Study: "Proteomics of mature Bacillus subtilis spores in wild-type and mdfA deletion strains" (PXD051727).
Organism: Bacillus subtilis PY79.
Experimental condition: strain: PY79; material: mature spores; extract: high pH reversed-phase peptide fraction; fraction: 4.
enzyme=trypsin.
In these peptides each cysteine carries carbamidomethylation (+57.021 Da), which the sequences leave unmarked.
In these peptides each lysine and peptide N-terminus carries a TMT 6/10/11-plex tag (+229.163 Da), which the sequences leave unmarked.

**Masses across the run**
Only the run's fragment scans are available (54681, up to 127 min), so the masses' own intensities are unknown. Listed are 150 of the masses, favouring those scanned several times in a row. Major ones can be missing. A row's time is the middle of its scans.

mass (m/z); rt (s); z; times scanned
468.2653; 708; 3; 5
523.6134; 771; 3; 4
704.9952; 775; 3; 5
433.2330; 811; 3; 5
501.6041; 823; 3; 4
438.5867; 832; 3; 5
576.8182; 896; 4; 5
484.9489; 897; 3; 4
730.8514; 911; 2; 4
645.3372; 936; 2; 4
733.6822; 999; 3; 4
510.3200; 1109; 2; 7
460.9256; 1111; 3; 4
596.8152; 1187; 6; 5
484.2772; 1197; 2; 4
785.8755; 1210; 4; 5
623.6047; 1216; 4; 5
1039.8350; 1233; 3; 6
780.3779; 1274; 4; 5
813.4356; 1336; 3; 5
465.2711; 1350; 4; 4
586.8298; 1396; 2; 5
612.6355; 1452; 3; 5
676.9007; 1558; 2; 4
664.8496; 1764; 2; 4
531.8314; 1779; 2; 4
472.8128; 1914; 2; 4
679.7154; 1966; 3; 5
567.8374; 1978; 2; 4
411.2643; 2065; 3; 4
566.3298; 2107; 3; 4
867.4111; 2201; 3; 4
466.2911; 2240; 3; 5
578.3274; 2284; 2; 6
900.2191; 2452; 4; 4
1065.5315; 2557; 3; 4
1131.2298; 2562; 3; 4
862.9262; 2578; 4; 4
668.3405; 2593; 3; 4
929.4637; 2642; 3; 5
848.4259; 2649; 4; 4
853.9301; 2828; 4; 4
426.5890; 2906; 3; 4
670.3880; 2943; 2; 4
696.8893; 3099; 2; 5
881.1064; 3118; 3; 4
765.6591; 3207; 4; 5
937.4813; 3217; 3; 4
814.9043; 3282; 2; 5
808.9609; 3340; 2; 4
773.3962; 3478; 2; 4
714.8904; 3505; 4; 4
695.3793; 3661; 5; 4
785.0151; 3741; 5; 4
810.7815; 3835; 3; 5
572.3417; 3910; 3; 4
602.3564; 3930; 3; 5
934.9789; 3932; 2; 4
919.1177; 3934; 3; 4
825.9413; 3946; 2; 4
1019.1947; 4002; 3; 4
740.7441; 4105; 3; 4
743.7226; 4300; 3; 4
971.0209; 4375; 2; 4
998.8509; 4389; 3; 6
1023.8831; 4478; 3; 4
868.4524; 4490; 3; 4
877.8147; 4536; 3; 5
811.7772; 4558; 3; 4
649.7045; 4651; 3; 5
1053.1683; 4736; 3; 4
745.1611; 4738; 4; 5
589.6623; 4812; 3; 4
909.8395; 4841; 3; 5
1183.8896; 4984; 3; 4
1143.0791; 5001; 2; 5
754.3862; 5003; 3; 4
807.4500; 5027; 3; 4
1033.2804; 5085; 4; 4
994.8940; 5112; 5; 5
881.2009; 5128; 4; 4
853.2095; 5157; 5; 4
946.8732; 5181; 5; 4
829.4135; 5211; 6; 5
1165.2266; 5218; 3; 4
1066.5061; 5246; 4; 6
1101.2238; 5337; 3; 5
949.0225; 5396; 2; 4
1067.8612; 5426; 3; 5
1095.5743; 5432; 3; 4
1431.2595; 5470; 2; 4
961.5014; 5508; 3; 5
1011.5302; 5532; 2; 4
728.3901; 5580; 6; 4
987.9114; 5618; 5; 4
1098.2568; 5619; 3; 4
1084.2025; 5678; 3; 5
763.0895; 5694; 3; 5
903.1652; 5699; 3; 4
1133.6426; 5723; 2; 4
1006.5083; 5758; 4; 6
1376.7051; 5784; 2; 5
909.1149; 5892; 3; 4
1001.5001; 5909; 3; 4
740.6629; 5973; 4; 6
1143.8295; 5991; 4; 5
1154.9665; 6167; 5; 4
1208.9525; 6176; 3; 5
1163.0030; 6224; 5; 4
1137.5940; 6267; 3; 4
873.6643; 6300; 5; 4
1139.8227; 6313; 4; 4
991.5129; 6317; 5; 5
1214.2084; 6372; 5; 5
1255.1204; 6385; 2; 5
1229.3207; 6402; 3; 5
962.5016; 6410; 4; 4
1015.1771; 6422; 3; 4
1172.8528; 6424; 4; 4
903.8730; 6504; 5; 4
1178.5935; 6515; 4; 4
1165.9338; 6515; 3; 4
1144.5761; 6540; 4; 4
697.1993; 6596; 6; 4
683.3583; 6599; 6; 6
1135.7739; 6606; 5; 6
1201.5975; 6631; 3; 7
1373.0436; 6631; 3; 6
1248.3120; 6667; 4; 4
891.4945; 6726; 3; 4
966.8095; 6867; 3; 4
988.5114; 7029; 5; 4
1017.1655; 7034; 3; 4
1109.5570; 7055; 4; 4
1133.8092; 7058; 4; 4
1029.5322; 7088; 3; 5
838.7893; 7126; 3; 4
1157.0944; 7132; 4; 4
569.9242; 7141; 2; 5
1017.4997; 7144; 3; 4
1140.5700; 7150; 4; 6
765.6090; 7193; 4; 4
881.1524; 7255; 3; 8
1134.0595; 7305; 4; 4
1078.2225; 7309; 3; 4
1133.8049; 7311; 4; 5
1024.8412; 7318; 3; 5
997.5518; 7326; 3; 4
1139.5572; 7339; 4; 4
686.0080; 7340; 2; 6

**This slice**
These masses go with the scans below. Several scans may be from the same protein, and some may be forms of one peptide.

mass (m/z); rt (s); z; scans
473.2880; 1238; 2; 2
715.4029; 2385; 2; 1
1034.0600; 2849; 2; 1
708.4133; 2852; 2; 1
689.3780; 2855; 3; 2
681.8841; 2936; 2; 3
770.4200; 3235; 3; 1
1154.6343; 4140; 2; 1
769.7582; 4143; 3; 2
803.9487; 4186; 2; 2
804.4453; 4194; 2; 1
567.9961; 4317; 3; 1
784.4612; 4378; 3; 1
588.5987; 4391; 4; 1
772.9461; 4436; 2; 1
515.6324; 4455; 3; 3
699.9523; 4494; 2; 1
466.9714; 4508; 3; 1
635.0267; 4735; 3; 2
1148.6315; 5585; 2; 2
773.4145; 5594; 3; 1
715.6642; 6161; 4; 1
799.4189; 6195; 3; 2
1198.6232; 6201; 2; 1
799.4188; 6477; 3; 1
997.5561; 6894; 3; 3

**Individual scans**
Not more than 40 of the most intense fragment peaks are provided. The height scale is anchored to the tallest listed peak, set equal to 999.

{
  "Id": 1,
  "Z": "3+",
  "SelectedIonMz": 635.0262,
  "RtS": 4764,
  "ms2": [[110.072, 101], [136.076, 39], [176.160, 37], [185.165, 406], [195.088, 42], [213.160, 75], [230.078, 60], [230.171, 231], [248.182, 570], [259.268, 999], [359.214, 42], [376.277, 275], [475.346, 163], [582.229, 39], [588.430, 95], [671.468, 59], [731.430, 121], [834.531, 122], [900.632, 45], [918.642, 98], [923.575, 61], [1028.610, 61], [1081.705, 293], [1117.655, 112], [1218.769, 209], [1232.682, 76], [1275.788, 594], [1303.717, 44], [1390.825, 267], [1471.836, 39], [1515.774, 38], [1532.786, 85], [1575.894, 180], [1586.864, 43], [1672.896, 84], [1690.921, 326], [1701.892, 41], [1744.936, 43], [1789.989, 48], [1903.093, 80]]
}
First choice: no peptide assigned

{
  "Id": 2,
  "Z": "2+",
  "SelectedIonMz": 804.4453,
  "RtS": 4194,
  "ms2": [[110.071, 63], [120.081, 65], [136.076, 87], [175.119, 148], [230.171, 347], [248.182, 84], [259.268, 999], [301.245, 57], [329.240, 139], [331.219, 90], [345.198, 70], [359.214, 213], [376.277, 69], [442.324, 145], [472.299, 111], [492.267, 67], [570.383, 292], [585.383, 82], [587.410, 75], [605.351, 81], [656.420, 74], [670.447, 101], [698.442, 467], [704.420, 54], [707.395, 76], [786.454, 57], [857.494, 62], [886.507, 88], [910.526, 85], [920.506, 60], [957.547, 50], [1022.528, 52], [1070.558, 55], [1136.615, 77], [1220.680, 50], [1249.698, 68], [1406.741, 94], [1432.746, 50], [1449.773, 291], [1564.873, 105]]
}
First choice: EILATEAQ[Deamidated]LSFR
ID confidence: 0.65
Fragment matches: 230.17 [cleaved tag], 359.21 [b1], 175.12 [y1], 472.30 [b2], 331.22 [a1], 886.51 [b6], 585.38 [b3], 656.42 [b4], 120.08 [immonium F], 957.55 [b7]

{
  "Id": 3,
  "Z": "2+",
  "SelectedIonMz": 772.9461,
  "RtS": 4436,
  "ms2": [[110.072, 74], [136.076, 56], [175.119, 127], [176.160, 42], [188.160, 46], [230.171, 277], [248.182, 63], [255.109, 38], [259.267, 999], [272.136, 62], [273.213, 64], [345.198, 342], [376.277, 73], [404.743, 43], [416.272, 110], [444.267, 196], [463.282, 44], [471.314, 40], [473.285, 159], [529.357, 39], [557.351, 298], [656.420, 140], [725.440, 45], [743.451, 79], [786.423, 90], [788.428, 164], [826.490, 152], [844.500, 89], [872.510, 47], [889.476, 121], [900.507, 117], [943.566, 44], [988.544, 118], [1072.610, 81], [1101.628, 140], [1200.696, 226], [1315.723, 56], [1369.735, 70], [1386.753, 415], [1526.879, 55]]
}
First choice: DVLVSTVEALNR
ID confidence: 0.99
Fragment matches: 345.20 [b1], 557.35 [b3], 230.17 [cleaved tag], 1200.70 [y11], 444.27 [b2], 473.29 [y4], 826.49 [b6-H2O], 656.42 [b4], 1101.63 [y10], 175.12 [y1], 889.48 [y8], 988.54 [y9], 416.27 [a2], 844.50 [b6], 1072.61 [b8], 743.45 [b5], 272.14 [y2-NH3], 725.44 [b5-H2O], 943.57 [b7], 529.36 [a3]

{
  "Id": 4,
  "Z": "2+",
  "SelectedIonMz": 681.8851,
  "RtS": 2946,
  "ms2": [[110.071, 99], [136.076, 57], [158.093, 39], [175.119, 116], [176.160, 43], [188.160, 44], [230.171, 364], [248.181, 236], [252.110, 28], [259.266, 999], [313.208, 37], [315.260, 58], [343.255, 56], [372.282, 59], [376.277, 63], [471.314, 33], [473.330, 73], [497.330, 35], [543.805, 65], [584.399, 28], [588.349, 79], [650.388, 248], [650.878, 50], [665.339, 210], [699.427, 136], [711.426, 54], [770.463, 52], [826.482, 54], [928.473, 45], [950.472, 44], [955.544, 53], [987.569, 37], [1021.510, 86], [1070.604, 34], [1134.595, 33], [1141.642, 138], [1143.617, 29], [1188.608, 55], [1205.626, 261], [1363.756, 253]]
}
First choice: LAGLNAGQYAR
ID confidence: 0.90
Fragment matches: 230.17 [cleaved tag], 665.34 [y6], 175.12 [y1], 315.26 [a1], 136.08 [immonium Y], 343.26 [b1], 158.09 [y1-NH3], 471.31 [b3], 584.40 [b4]

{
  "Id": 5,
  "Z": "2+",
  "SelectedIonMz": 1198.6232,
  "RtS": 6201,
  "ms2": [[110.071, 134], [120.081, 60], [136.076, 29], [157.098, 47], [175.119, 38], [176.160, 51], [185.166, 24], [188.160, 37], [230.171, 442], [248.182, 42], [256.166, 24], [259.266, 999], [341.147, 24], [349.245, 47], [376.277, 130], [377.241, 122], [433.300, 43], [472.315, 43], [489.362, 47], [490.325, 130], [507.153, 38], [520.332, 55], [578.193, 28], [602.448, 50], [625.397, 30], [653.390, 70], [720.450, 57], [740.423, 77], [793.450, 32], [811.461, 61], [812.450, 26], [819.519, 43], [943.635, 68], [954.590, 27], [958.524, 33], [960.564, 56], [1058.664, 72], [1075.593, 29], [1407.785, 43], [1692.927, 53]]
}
First choice: FLYSAFSEFN[Deamidated]NEDIIK
ID confidence: 0.85
Fragment matches: 230.17 [cleaved tag], 376.28 [y1], 490.33 [b2], 377.24 [b1], 740.42 [b4], 653.39 [b3], 811.46 [b5], 120.08 [immonium F], 960.56 [y6], 602.45 [y3], 349.25 [a1], 489.36 [y2], 472.32 [b2-H2O], 958.52 [b6], 793.45 [b5-H2O], 625.40 [a3], 1075.59 [y7], 136.08 [immonium Y]

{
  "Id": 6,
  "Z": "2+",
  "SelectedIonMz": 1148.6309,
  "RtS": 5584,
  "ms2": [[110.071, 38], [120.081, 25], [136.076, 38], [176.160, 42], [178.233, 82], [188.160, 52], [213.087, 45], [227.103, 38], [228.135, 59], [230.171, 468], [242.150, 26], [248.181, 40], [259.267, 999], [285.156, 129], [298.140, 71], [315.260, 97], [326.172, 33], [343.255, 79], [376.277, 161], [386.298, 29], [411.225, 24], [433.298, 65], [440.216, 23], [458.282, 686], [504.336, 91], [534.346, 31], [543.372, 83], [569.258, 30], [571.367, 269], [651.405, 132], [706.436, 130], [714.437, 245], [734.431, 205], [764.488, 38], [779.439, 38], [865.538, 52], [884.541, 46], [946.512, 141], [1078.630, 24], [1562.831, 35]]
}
First choice: IDLYPDINEETLFQK
ID confidence: 0.99
Fragment matches: 458.28 [b2], 230.17 [cleaved tag], 571.37 [b3], 734.43 [b4], 376.28 [y1], 946.51 [b6], 651.41 [y3], 706.44 [a4], 315.26 [a1], 504.34 [y2], 543.37 [a3], 343.26 [b1], 228.14 [internal IN], 865.54 [y5], 213.09 [internal PD], 136.08 [immonium Y], 764.49 [y4], 1562.83 [y11], 326.17 [internal PDI], 569.26 [internal PDINE], 120.08 [immonium F], 440.22 [internal PDIN]

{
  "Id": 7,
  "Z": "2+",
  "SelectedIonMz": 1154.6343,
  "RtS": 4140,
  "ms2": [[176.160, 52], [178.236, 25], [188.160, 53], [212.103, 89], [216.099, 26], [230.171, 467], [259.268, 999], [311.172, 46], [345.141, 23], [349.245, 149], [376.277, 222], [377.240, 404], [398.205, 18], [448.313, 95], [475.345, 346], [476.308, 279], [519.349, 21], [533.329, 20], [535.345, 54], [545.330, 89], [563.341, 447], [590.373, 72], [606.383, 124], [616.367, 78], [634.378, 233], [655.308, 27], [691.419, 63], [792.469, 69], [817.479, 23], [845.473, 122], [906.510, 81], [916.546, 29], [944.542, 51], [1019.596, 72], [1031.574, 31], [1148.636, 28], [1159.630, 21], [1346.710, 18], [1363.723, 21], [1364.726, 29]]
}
First choice: FVSAPNVSQELNTTDVK at M+1
ID confidence: 0.99
Fragment matches: 230.17 [cleaved tag], 563.34 [b3], 377.24 [b1], 475.35 [y2], 476.31 [b2], 634.38 [b4], 376.28 [y1], 349.25 [a1], 606.38 [a4], 845.47 [b6], 448.31 [a2], 212.10 [internal PN], 545.33 [b3-H2O], 906.51 [y6], 616.37 [b4-H2O], 1019.60 [y7], 590.37 [y3], 792.47 [y5], 691.42 [y4], 535.35 [a3], 944.54 [b7], 311.17 [internal PNV], 1031.57 [b8], 916.55 [a7], 1364.73 [y10 isotope], 1148.64 [y8], 655.31 [internal PNVSQE], 216.10 [internal SQ], 817.48 [a6], 345.14 [internal SQE], 1159.63 [b9], 1363.72 [y10], 398.21 [internal PNVS], 1346.71 [y10-NH3]

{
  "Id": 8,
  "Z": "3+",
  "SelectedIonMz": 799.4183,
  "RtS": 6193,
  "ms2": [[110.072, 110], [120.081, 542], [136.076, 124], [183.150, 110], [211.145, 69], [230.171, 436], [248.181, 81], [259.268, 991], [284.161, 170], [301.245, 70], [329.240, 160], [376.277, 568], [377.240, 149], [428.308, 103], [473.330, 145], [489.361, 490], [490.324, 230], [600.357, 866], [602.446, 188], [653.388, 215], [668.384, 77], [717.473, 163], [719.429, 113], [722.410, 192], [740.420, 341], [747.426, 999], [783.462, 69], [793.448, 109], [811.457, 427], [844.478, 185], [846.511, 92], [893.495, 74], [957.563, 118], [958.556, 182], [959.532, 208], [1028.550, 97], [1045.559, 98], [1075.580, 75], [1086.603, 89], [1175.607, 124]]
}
Same neutral mass as scan 5, at another charge and at about the same time. Recurring here: scan 5's b2, b3, b4, b5, y1, y2, y3 and y7.
First choice: FLYSAFSEFN[Deamidated]NEDIIK
ID confidence: 0.55
Lower-ranked matches: FLYSAFSEFNN[Deamidated]EDIIK (0.40)
Positional isomers that this scan does not fully resolve.
Fragment matches, taking the likeliest candidate: 376.28 [y1], 120.08 [immonium F], 489.36 [y2], 230.17 [cleaved tag], 811.46 [b5], 740.42 [b4], 490.32 [b2], 653.39 [b3], 722.41 [b4-H2O], 602.45 [y3], 717.47 [y4], 377.24 [b1], 136.08 [immonium Y], 793.45 [b5-H2O], 1045.56 [b7], 846.51 [y5], 1075.58 [y7], 783.46 [a5]

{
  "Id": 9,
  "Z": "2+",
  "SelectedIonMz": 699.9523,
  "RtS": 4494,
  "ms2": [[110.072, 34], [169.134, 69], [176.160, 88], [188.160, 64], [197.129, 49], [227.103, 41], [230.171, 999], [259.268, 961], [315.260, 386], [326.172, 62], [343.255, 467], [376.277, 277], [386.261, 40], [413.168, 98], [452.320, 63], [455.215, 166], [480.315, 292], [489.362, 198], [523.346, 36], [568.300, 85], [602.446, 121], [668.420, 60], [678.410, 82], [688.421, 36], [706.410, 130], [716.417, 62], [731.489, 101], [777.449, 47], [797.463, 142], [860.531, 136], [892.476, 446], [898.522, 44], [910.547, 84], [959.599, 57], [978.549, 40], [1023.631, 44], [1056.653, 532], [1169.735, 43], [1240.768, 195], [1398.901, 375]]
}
First choice: LPVEEIIK
ID confidence: 0.99
Fragment matches: 230.17 [cleaved tag], 1056.65 [y7], 343.26 [b1], 315.26 [a1], 1398.90 [precursor], 376.28 [y1], 489.36 [y2], 455.22 [internal PVEE], 797.46 [b5], 860.53 [y5], 602.45 [y3], 731.49 [y4], 568.30 [internal PVEEI], 910.55 [b6], 326.17 [internal PVE], 668.42 [b4], 959.60 [y6], 1023.63 [b7]

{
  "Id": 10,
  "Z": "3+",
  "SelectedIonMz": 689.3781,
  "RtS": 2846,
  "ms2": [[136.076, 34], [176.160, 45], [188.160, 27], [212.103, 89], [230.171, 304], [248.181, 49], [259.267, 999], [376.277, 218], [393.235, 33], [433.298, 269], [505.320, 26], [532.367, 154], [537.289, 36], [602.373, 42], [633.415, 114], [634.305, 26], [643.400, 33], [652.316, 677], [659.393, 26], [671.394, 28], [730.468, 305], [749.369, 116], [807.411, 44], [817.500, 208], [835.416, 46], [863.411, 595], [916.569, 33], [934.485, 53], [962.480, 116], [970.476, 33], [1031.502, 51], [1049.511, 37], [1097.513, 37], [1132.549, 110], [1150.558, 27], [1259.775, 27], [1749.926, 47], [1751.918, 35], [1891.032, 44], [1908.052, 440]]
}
First choice: YGSDPNVSTVSPTVGK
ID confidence: 0.99
Fragment matches: 652.32 [b4], 863.41 [b6], 730.47 [y5], 230.17 [cleaved tag], 433.30 [y2], 376.28 [y1], 817.50 [y6], 532.37 [y3], 962.48 [b7], 749.37 [b5], 633.42 [y4], 1132.55 [b9-H2O], 212.10 [internal PN], 934.49 [a7], 1031.50 [b8-H2O], 835.42 [a6], 1049.51 [b8], 537.29 [b3], 136.08 [immonium Y], 393.24 [b1], 916.57 [y7], 1150.56 [b9], 634.31 [b4-H2O]

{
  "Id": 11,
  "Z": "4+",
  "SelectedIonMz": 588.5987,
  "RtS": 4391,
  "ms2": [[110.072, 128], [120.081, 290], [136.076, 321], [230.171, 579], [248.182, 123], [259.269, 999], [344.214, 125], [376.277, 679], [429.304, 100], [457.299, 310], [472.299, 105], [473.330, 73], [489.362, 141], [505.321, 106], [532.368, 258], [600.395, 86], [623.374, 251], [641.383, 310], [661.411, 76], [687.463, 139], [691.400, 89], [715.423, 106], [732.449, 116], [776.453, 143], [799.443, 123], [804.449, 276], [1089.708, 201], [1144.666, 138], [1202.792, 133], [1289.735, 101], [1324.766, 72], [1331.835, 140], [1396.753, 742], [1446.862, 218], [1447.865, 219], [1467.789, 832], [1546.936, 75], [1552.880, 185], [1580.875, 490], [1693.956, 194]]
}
First choice: NLPSYVDELKAEGVK at M+2
ID confidence: 0.99
Fragment matches: 376.28 [y1], 230.17 [cleaved tag], 136.08 [immonium Y], 457.30 [b2], 641.38 [b4], 804.45 [b5], 532.37 [y3], 623.37 [b4-H2O], 1447.87 [y9 isotope], 1446.86 [y9], 1089.71 [y6], 776.45 [a5], 1331.84 [y8], 1202.79 [y7], 344.21 [b1], 732.45 [y5], 715.42 [y5-NH3], 429.30 [a2], 600.40 [internal ELK], 661.41 [y4]

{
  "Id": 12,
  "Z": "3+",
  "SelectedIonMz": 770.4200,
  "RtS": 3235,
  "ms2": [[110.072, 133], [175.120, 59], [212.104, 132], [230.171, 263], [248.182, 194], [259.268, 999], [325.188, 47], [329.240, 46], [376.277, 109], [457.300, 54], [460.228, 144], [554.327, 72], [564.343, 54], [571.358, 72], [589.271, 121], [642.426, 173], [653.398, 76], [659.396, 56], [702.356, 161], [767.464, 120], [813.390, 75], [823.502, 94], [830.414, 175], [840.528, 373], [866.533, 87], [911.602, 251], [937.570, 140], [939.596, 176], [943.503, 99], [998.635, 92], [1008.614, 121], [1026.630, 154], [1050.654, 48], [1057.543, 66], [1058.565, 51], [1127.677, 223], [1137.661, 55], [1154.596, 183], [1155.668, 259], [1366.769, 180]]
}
First choice: RANVLGVSEPNIQIEGNNR
ID confidence: 0.99
Fragment matches: 840.53 [b6], 230.17 [cleaved tag], 1155.67 [b9], 911.60 [a7], 1127.68 [a9], 1154.60 [y10], 1366.77 [b11], 939.60 [b7], 830.41 [y7], 702.36 [y6], 1026.63 [b8], 460.23 [y4], 212.10 [internal PN], 1008.61 [b8-H2O], 589.27 [y5], 943.50 [y8], 823.50 [b6-NH3], 998.64 [a8], 653.40 [b4-NH3], 813.39 [y7-NH3], 554.33 [b3-NH3], 571.36 [b3], 1057.54 [y9], 175.12 [y1], 1137.66 [b9-H2O], 325.19 [internal PNI]

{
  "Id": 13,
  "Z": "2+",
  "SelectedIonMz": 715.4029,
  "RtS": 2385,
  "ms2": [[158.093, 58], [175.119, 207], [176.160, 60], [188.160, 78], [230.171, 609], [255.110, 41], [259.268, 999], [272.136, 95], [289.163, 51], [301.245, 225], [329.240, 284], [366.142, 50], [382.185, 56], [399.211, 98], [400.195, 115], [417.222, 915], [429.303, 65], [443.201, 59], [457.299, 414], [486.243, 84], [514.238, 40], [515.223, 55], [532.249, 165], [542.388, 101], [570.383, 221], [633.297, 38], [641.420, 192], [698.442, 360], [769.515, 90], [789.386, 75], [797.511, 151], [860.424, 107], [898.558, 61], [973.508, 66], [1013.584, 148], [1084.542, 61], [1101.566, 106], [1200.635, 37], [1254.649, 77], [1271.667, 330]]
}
First choice: VQLAGVTN[Deamidated]QNR
ID confidence: 0.99
Fragment matches: 417.22 [y3], 230.17 [cleaved tag], 457.30 [b2], 698.44 [b5], 329.24 [b1], 301.25 [a1], 570.38 [b3], 175.12 [y1], 641.42 [b4], 532.25 [y4], 797.51 [b6], 1013.58 [b8], 400.20 [y3-NH3], 860.42 [y8], 1101.57 [y10], 542.39 [a3], 399.21 [y3-H2O], 272.14 [y2-NH3], 769.52 [a6], 789.39 [y7], 973.51 [y9], 429.30 [a2], 898.56 [b7], 1084.54 [y10-NH3], 158.09 [y1-NH3], 515.22 [y4-NH3], 289.16 [y2], 514.24 [y4-H2O], 633.30 [y5]

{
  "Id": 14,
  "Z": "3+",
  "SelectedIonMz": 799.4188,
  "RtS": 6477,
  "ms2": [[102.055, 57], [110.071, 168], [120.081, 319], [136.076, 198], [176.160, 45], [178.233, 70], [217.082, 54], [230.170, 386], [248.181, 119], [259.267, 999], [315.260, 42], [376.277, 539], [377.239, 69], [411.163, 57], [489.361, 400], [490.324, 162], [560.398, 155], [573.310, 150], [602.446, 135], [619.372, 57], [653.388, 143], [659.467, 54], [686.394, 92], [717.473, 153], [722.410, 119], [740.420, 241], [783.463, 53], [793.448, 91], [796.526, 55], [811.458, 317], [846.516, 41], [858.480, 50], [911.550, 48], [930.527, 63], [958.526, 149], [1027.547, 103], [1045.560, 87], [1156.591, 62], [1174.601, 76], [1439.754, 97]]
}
First choice: FLYSAFSEFNN[Deamidated]EDIIK
ID confidence: 0.50
Lower-ranked matches: FLYSAFSEFN[Deamidated]NEDIIK (0.45); FLYSAFSEFNNEDIIK at M+1 (0.05)
Fragment matches, taking the likeliest candidate: 376.28 [y1], 489.36 [y2], 230.17 [cleaved tag], 120.08 [immonium F], 811.46 [b5], 740.42 [b4], 136.08 [immonium Y], 490.32 [b2], 717.47 [y4], 958.53 [b6], 653.39 [b3], 602.45 [y3], 722.41 [b4-H2O], 1027.55 [b7-H2O], 793.45 [b5-H2O], 1045.56 [b7], 1174.60 [b8], 377.24 [b1], 930.53 [a6], 1156.59 [b8-H2O], 102.06 [immonium E], 217.08 [internal SE], 783.46 [a5], 846.52 [y5]

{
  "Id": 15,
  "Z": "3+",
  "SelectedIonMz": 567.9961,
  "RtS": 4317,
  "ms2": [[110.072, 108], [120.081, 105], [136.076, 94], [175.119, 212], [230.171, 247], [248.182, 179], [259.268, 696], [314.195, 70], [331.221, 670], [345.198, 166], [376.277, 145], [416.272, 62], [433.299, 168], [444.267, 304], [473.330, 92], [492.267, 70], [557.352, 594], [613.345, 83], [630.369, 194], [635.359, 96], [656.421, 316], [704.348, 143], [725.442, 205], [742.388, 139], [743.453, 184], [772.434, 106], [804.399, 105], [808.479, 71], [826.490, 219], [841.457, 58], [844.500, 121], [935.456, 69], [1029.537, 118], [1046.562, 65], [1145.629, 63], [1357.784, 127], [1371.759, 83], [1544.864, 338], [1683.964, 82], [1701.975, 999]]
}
Against scan 3, the neutral mass is about 157.09 Da heavier. Recurring here: scan 3's b1, b2, b3, b4, b5, b6 and y1. Shifted by that mass: scan 3's y4 to 630.37 (y5 here), y8 to 1046.56 (y9 here), y9 to 1145.63 (y10 here), y11 to 1357.78 (y12 here).
First choice: DVLVSTVEALN[Deamidated]RR
ID confidence: 0.99
Fragment matches: 1701.98 [precursor], 331.22 [y2], 557.35 [b3], 656.42 [b4], 444.27 [b2], 230.17 [cleaved tag], 826.49 [b6-H2O], 175.12 [y1], 725.44 [b5-H2O], 630.37 [y5], 743.45 [b5], 345.20 [b1], 742.39 [y6-NH3], 1357.78 [y12], 844.50 [b6], 1029.54 [y9-NH3], 613.35 [y5-NH3], 1371.76 [b11], 314.20 [y2-NH3], 1046.56 [y9], 1145.63 [y10], 416.27 [a2], 841.46 [y7-NH3]

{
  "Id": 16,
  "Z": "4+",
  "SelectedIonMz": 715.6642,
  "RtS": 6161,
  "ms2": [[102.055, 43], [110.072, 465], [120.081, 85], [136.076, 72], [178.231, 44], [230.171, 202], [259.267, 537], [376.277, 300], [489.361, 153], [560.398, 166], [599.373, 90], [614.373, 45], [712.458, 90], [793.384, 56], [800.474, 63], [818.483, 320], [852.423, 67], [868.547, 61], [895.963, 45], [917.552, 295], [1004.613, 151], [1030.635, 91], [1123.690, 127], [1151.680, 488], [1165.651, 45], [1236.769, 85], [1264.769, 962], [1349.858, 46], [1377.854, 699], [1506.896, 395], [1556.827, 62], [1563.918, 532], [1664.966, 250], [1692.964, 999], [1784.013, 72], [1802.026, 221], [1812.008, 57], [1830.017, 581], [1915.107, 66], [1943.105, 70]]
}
First choice: TKTNTFLIEGEHLVEEALK
ID confidence: 0.99
Fragment matches: 1692.96 [b11], 1264.77 [b7], 1377.85 [b8], 1830.02 [b12], 1563.92 [b10], 1151.68 [b6], 110.07 [immonium H], 1506.90 [b9], 818.48 [y5], 376.28 [y1], 917.55 [y6], 1664.97 [a11], 1802.03 [a12], 230.17 [cleaved tag], 560.40 [y3], 489.36 [y2], 1004.61 [b5], 1123.69 [a6], 1030.64 [y7], 120.08 [immonium F], 1236.77 [a7], 1943.11 [b13], 1915.11 [a13], 800.47 [y5-H2O], 1812.01 [b12-H2O], 1349.86 [a8], 102.06 [immonium E]

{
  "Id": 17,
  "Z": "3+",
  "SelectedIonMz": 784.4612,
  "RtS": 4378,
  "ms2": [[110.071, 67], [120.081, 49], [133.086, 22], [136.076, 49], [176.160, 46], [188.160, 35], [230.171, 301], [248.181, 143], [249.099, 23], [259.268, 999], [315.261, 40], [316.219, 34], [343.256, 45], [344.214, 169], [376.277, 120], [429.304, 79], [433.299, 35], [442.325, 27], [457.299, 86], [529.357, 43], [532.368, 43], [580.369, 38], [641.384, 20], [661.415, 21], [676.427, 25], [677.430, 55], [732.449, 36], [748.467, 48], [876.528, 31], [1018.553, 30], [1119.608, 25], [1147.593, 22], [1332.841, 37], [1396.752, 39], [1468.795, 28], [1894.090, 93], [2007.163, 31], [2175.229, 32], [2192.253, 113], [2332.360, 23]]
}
First choice: NLPSYVDELKAEGVK at M+2
ID confidence: 0.99
Fragment matches: 230.17 [cleaved tag], 344.21 [b1], 376.28 [y1], 457.30 [b2], 429.30 [a2], 136.08 [immonium Y], 532.37 [y3], 732.45 [y5], 316.22 [a1], 1018.55 [b7], 1147.59 [b8], 661.42 [y4], 641.38 [b4]

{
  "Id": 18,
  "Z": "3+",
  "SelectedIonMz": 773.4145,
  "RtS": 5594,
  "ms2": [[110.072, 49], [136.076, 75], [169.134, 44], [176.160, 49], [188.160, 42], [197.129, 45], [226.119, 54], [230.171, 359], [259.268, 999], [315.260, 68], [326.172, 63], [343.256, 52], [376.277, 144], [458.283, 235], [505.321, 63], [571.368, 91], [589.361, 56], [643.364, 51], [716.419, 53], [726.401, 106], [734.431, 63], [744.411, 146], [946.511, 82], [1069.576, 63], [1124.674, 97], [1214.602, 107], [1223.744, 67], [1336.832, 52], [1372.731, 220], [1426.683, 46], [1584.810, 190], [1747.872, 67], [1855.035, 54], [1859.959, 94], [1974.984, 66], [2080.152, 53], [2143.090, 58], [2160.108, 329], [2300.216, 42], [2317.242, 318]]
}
First choice: IDLYPDINEETLFQK + a sodium ion in place of a proton (+21.982 Da) (site open)
ID confidence: 0.40
Fragment matches: 230.17 [cleaved tag], 458.28 [b2], 1372.73 [y9], 1584.81 [y11], 376.28 [y1], 571.37 [b3], 946.51 [b6], 136.08 [immonium Y], 315.26 [a1], 1747.87 [y12], 734.43 [b4], 326.17 [internal PDI], 716.42 [b4-H2O], 343.26 [b1]

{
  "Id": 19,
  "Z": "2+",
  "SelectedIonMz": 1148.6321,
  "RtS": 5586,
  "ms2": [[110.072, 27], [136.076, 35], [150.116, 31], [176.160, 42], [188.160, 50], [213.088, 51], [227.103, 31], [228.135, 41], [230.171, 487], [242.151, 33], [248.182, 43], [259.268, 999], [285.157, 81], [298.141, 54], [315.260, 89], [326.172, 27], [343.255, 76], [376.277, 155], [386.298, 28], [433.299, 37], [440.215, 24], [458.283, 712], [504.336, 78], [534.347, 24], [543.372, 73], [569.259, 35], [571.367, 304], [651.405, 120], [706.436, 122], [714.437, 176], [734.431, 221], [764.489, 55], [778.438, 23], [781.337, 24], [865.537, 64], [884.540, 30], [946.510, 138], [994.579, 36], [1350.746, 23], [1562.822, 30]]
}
The same precursor as scan 6 and at about the same time. Recurring here: scan 6's b4, b6, y1, y2, y3, y4, y5 and y11.
First choice: IDLYPDINEETLFQK
ID confidence: 0.99
Fragment matches: 458.28 [b2], 230.17 [cleaved tag], 571.37 [b3], 734.43 [b4], 376.28 [y1], 946.51 [b6], 706.44 [a4], 651.41 [y3], 315.26 [a1], 504.34 [y2], 343.26 [b1], 543.37 [a3], 865.54 [y5], 764.49 [y4], 213.09 [internal PD], 228.14 [internal IN], 994.58 [y6], 136.08 [immonium Y], 569.26 [internal PDINE], 1562.82 [y11], 326.17 [internal PDI], 440.22 [internal PDIN], 1350.75 [y9]

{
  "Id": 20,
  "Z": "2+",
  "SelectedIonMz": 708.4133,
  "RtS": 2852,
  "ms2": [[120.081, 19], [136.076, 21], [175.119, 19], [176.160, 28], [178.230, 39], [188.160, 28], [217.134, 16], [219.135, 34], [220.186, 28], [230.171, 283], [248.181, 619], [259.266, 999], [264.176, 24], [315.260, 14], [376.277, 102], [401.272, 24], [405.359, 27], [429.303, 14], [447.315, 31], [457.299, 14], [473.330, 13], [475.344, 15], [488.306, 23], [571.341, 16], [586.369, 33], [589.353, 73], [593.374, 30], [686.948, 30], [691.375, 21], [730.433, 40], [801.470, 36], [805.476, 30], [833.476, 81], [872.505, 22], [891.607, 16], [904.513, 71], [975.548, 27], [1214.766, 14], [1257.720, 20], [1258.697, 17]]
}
First choice: AQSVVDALLNR at M+1
ID confidence: 0.35
Fragment matches: 230.17 [cleaved tag], 586.37 [y5], 401.27 [a2], 488.31 [a3], 175.12 [y1]

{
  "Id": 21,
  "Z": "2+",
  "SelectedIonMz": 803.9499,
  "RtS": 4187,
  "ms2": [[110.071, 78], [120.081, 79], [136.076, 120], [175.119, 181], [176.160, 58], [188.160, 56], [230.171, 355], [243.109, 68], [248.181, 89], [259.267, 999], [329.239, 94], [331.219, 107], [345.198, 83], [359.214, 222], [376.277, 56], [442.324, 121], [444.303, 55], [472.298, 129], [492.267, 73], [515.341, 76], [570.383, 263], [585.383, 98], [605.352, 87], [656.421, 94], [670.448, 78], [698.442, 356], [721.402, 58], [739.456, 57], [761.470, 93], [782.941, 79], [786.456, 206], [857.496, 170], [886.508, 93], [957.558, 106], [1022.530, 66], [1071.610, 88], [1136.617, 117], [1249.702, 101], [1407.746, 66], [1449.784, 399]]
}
First choice: EILATEAQLSFR
ID confidence: 0.99
Fragment matches: 230.17 [cleaved tag], 359.21 [b1], 175.12 [y1], 472.30 [b2], 331.22 [a1], 957.56 [b7], 585.38 [b3], 656.42 [b4], 886.51 [b6], 120.08 [immonium F], 1022.53 [y9], 721.40 [y6], 739.46 [b5-H2O], 444.30 [a2]

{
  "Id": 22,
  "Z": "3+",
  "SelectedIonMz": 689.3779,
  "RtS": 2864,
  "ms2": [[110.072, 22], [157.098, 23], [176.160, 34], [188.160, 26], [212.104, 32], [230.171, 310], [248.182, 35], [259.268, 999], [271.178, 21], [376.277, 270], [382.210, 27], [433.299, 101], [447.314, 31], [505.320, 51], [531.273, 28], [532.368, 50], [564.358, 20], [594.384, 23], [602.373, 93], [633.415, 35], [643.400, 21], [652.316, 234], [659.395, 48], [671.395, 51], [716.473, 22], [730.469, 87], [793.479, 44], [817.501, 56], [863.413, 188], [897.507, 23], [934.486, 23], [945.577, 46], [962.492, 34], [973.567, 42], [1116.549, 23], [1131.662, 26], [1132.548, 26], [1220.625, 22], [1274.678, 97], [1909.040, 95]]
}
Same precursor as scan 10 and at about the same time. Shared peaks include scan 10's b4, b6, y1, y2, y3, y4, y5 and y6.
First choice: YGSDPNVSTVSPTVGK
ID confidence: 0.99
Fragment matches: 230.17 [cleaved tag], 376.28 [y1], 652.32 [b4], 863.41 [b6], 433.30 [y2], 730.47 [y5], 817.50 [y6], 532.37 [y3], 633.42 [y4], 1132.55 [b9-H2O]

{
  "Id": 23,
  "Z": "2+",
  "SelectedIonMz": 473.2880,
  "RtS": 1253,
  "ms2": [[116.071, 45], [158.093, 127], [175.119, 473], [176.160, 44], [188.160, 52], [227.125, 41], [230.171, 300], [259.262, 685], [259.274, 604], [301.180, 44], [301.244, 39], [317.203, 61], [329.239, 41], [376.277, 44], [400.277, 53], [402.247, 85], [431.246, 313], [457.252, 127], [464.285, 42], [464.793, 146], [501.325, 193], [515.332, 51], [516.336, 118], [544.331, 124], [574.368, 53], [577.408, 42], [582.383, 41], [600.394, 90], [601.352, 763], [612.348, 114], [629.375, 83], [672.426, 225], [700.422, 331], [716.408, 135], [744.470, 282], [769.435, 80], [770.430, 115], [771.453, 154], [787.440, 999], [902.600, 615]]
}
First choice: SNIGVAR
ID confidence: 0.99
Fragment matches: 601.35 [b4], 175.12 [y1], 700.42 [b5], 431.25 [b2], 230.17 [cleaved tag], 672.43 [a5], 771.45 [b6], 158.09 [y1-NH3], 544.33 [b3], 516.34 [a3], 612.35 [y6-NH3], 402.25 [y4], 629.38 [y6], 317.20 [b1], 515.33 [y5], 464.29 [precursor-H2O++]

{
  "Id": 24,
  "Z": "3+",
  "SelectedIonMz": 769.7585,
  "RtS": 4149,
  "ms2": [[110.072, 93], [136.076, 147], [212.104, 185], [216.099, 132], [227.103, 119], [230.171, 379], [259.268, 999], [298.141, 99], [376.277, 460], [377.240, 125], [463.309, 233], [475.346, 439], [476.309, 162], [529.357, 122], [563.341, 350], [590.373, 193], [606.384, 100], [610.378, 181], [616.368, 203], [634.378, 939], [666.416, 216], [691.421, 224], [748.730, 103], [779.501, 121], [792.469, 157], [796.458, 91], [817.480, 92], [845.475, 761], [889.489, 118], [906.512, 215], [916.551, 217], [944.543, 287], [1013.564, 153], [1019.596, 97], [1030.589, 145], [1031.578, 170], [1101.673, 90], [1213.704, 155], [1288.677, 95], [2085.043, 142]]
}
First choice: FVSAPNVSQELNTTDVK
ID confidence: 0.99
Fragment matches: 634.38 [b4], 845.48 [b6], 376.28 [y1], 475.35 [y2], 230.17 [cleaved tag], 563.34 [b3], 944.54 [b7], 691.42 [y4], 916.55 [a7], 906.51 [y6], 616.37 [b4-H2O], 590.37 [y3], 212.10 [internal PN], 1031.58 [b8], 476.31 [b2], 792.47 [y5], 1013.56 [b8-H2O], 216.10 [internal SQ], 377.24 [b1], 889.49 [y6-NH3], 606.38 [a4], 1019.60 [y7], 1288.68 [b10], 817.48 [a6]
Probable second peptide in the scan: TVVHLHGGVTPDDSDGYPEAWFSK (4+), giving 463.31 [y2], 529.36 [b3], 610.38 [y3], 666.42 [b4], 779.50 [b5], 796.46 [y4]

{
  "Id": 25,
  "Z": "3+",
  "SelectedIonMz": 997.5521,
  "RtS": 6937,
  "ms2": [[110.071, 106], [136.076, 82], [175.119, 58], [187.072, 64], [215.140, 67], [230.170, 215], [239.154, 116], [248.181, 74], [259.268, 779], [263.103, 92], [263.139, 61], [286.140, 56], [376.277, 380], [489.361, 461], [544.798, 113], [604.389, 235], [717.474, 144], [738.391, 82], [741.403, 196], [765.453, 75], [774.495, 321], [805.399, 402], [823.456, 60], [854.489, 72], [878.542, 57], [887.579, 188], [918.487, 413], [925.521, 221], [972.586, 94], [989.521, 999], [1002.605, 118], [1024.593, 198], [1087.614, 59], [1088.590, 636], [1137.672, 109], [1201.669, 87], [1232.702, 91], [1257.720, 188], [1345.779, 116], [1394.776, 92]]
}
First choice: unknown
Several fragments fit a peptide of similar m/z: AM[Oxidation]LEDIAVLTGGEVITEDLGLDLK (3+), giving 376.28 [y1], 489.36 [y2], 604.39 [y3], 717.47 [y4], 774.50 [y5], 805.40 [b5], 887.58 [y6], 918.49 [b6], 989.52 [b7], 1002.61 [y7], 1088.59 [b8], 1201.67 [b9], 1232.70 [y9], 1345.78 [y10]

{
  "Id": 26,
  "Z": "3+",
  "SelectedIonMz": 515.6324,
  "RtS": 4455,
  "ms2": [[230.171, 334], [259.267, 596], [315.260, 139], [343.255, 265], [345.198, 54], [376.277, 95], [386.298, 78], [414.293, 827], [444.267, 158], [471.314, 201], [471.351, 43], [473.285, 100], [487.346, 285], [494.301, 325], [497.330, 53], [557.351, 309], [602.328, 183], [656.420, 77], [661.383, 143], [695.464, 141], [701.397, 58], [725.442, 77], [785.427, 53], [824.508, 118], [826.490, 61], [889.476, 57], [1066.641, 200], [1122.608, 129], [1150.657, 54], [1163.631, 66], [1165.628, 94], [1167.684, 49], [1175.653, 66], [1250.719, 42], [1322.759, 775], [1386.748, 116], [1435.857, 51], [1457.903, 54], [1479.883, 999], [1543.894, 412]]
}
The same neutral mass as scan 3, in a different charge state and at about the same time. Recurring here: scan 3's b1, b2, b3, b4, y4 and y8.
First choice: DVLVSTVEALNR
ID confidence: 0.90
Fragment matches: 230.17 [cleaved tag], 557.35 [b3], 602.33 [y5], 444.27 [b2], 473.29 [y4], 656.42 [b4], 725.44 [b5-H2O], 826.49 [b6-H2O], 701.40 [y6], 889.48 [y8], 345.20 [b1]

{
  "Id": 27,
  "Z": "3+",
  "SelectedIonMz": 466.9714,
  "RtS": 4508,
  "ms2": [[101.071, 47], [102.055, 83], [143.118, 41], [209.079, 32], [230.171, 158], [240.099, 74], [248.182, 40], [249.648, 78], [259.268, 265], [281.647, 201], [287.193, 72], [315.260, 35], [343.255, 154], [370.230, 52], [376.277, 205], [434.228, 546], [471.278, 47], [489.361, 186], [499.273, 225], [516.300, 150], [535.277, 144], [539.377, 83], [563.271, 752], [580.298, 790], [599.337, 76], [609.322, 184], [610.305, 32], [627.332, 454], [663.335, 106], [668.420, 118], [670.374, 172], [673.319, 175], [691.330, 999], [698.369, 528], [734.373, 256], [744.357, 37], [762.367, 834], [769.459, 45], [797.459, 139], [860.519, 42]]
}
The same neutral mass as scan 9, at another charge and at about the same time. The peaks in common include scan 9's b1, b4, b5, y1 and y2.
First choice: LPVEEIIK
ID confidence: 0.90
Fragment matches: 376.28 [y1], 489.36 [y2], 230.17 [cleaved tag], 343.26 [b1], 797.46 [b5], 668.42 [b4], 102.06 [immonium E], 539.38 [b3], 315.26 [a1]

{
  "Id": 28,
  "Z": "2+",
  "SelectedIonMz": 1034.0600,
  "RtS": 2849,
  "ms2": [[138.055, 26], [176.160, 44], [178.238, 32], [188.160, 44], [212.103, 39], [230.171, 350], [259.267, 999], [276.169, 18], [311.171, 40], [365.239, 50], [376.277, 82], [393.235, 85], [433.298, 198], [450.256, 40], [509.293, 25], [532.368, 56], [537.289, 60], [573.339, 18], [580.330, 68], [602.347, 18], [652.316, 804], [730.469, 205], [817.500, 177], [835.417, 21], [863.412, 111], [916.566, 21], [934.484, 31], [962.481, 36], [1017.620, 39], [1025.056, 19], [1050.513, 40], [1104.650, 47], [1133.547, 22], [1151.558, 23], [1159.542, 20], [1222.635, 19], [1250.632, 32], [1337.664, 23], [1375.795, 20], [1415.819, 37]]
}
First choice: YGSDPNVSTVSPTVGK at M+1
ID confidence: 0.35
Lower-ranked matches: YGSDPN[Deamidated]VSTVSPTVGK (0.15)
A deamidated peptide is hard to tell from a heavier isotope of the unmodified one.
Fragment matches, taking the likeliest candidate: 652.32 [b4], 230.17 [cleaved tag], 730.47 [y5], 433.30 [y2], 817.50 [y6], 863.41 [b6], 393.24 [b1], 376.28 [y1], 537.29 [b3], 532.37 [y3], 365.24 [a1], 1104.65 [y9], 450.26 [b2], 311.17 [internal PNV], 1017.62 [y8], 212.10 [internal PN], 962.48 [b7], 934.48 [a7], 509.29 [a3], 916.57 [y7], 835.42 [a6], 1025.06 [precursor-NH3++]

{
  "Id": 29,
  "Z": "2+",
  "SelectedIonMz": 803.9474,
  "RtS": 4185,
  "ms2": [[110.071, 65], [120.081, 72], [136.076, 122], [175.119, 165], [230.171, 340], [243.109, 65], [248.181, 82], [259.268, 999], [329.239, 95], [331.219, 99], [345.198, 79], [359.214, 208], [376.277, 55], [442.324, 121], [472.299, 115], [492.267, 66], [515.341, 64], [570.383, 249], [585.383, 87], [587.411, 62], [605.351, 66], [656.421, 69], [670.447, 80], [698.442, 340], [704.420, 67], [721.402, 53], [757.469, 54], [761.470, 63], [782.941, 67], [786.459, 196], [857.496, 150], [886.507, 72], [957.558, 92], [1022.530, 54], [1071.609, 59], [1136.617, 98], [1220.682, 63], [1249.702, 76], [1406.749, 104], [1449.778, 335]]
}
Same precursor as scan 21 and at about the same time. The peaks in common include that scan's b2, b3, b4, b6, b7, y1, y6 and y9.
First choice: EILATEAQLSFR
ID confidence: 0.90
Fragment matches: 230.17 [cleaved tag], 359.21 [b1], 175.12 [y1], 472.30 [b2], 331.22 [a1], 957.56 [b7], 585.38 [b3], 886.51 [b6], 120.08 [immonium F], 656.42 [b4], 757.47 [b5], 1022.53 [y9], 721.40 [y6]

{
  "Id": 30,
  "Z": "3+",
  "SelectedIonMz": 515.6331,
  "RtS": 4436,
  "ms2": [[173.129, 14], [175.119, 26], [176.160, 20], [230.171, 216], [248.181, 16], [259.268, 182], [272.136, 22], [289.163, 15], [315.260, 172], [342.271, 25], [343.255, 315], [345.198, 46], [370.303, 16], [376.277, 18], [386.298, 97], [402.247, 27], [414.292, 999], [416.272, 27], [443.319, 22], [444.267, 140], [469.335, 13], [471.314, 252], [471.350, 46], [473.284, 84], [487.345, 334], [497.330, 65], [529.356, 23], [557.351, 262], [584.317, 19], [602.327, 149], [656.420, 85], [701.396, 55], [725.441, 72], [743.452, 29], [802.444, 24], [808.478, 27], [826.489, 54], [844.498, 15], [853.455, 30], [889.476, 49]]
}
Same neutral mass as scan 3, at another charge and at about the same time. Shared peaks include scan 3's b2, b3, b4, b5, b6, y1, y4 and y8.
First choice: DVLVSTVEALNR
ID confidence: 0.99
Fragment matches: 557.35 [b3], 230.17 [cleaved tag], 602.33 [y5], 444.27 [b2], 656.42 [b4], 473.28 [y4], 725.44 [b5-H2O], 701.40 [y6], 826.49 [b6-H2O], 889.48 [y8], 345.20 [b1], 743.45 [b5], 402.25 [y3], 416.27 [a2], 175.12 [y1], 802.44 [y7], 529.36 [a3], 272.14 [y2-NH3], 584.32 [y5-H2O], 289.16 [y2], 844.50 [b6]

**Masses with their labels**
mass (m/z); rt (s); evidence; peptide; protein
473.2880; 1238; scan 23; SNIGVAR; secDF
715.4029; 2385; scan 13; VQLAGVTN[Deamidated]QNR; secDF
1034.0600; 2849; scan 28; YGSDPNVSTVSPTVGK at M+1 (only a guess); secDF, if the peptide is right
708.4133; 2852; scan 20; AQSVVDALLNR at M+1 (only a guess); ytfP, if the peptide is right
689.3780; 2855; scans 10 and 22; YGSDPNVSTVSPTVGK; secDF
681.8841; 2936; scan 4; LAGLNAGQYAR; ytfP
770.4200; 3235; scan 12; RANVLGVSEPNIQIEGNNR; secDF
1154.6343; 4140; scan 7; FVSAPNVSQELNTTDVK at M+1; secDF
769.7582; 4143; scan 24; FVSAPNVSQELNTTDVK; secDF
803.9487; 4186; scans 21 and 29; EILATEAQLSFR; secDF
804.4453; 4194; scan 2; EILATEAQ[Deamidated]LSFR (uncertain); secDF, if the peptide is right
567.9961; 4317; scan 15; DVLVSTVEALN[Deamidated]RR; secDF
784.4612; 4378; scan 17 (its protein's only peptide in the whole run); NLPSYVDELKAEGVK at M+2; rlmP (rests on one peptide)
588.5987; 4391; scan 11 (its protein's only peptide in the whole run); NLPSYVDELKAEGVK at M+2; rlmP (rests on one peptide)
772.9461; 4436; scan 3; DVLVSTVEALNR; secDF
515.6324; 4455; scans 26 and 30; DVLVSTVEALNR; secDF
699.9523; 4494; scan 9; LPVEEIIK; ytfP
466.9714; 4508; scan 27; LPVEEIIK; ytfP
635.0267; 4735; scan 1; unassigned; -
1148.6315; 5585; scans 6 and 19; IDLYPDINEETLFQK; ytfP
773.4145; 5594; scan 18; IDLYPDINEETLFQK and a sodium ion in place of a proton (+21.982 Da), position not fixed by the fragments (only a guess); ytfP, if the peptide is right
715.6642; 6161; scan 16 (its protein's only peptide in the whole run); TKTNTFLIEGEHLVEEALK; rlmP (rests on one peptide)
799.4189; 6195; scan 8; FLYSAFSEFN[Deamidated]NEDIIK (site uncertain); ytfP
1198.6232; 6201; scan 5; FLYSAFSEFN[Deamidated]NEDIIK; ytfP
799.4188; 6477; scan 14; FLYSAFSEFNN[Deamidated]EDIIK (modification uncertain); ytfP
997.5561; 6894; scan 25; unassigned; -

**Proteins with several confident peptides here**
- Scans 3, 7, 10, 12, 13, 15, 21, 22, 23, 24, 26, 29 and 30: 8 peptides of Protein translocase subunit SecDF (secDF, O32047). These scans cover residues 59-89, 92-102, 105-116, 196-212, 522-528 and 549-564 of its 737 residues. Scans 2 and 28 may belong here too.
- Scans 4, 5, 6, 8, 9, 14, 19 and 27: 4 peptides of Uncharacterized protein YtfP (ytfP, Q795R8). These scans cover residues 56-63, 71-86, 271-285 and 409-419 of its 420 residues. Scans 18 and 20 may belong here too.
- Scans 11, 16 and 17: 2 peptides of 23S rRNA (guanosine(2553)-2'-O)-methyltransferase RlmP (rlmP, P94538). These scans cover residues 25-43 and 164-178 of its 248 residues.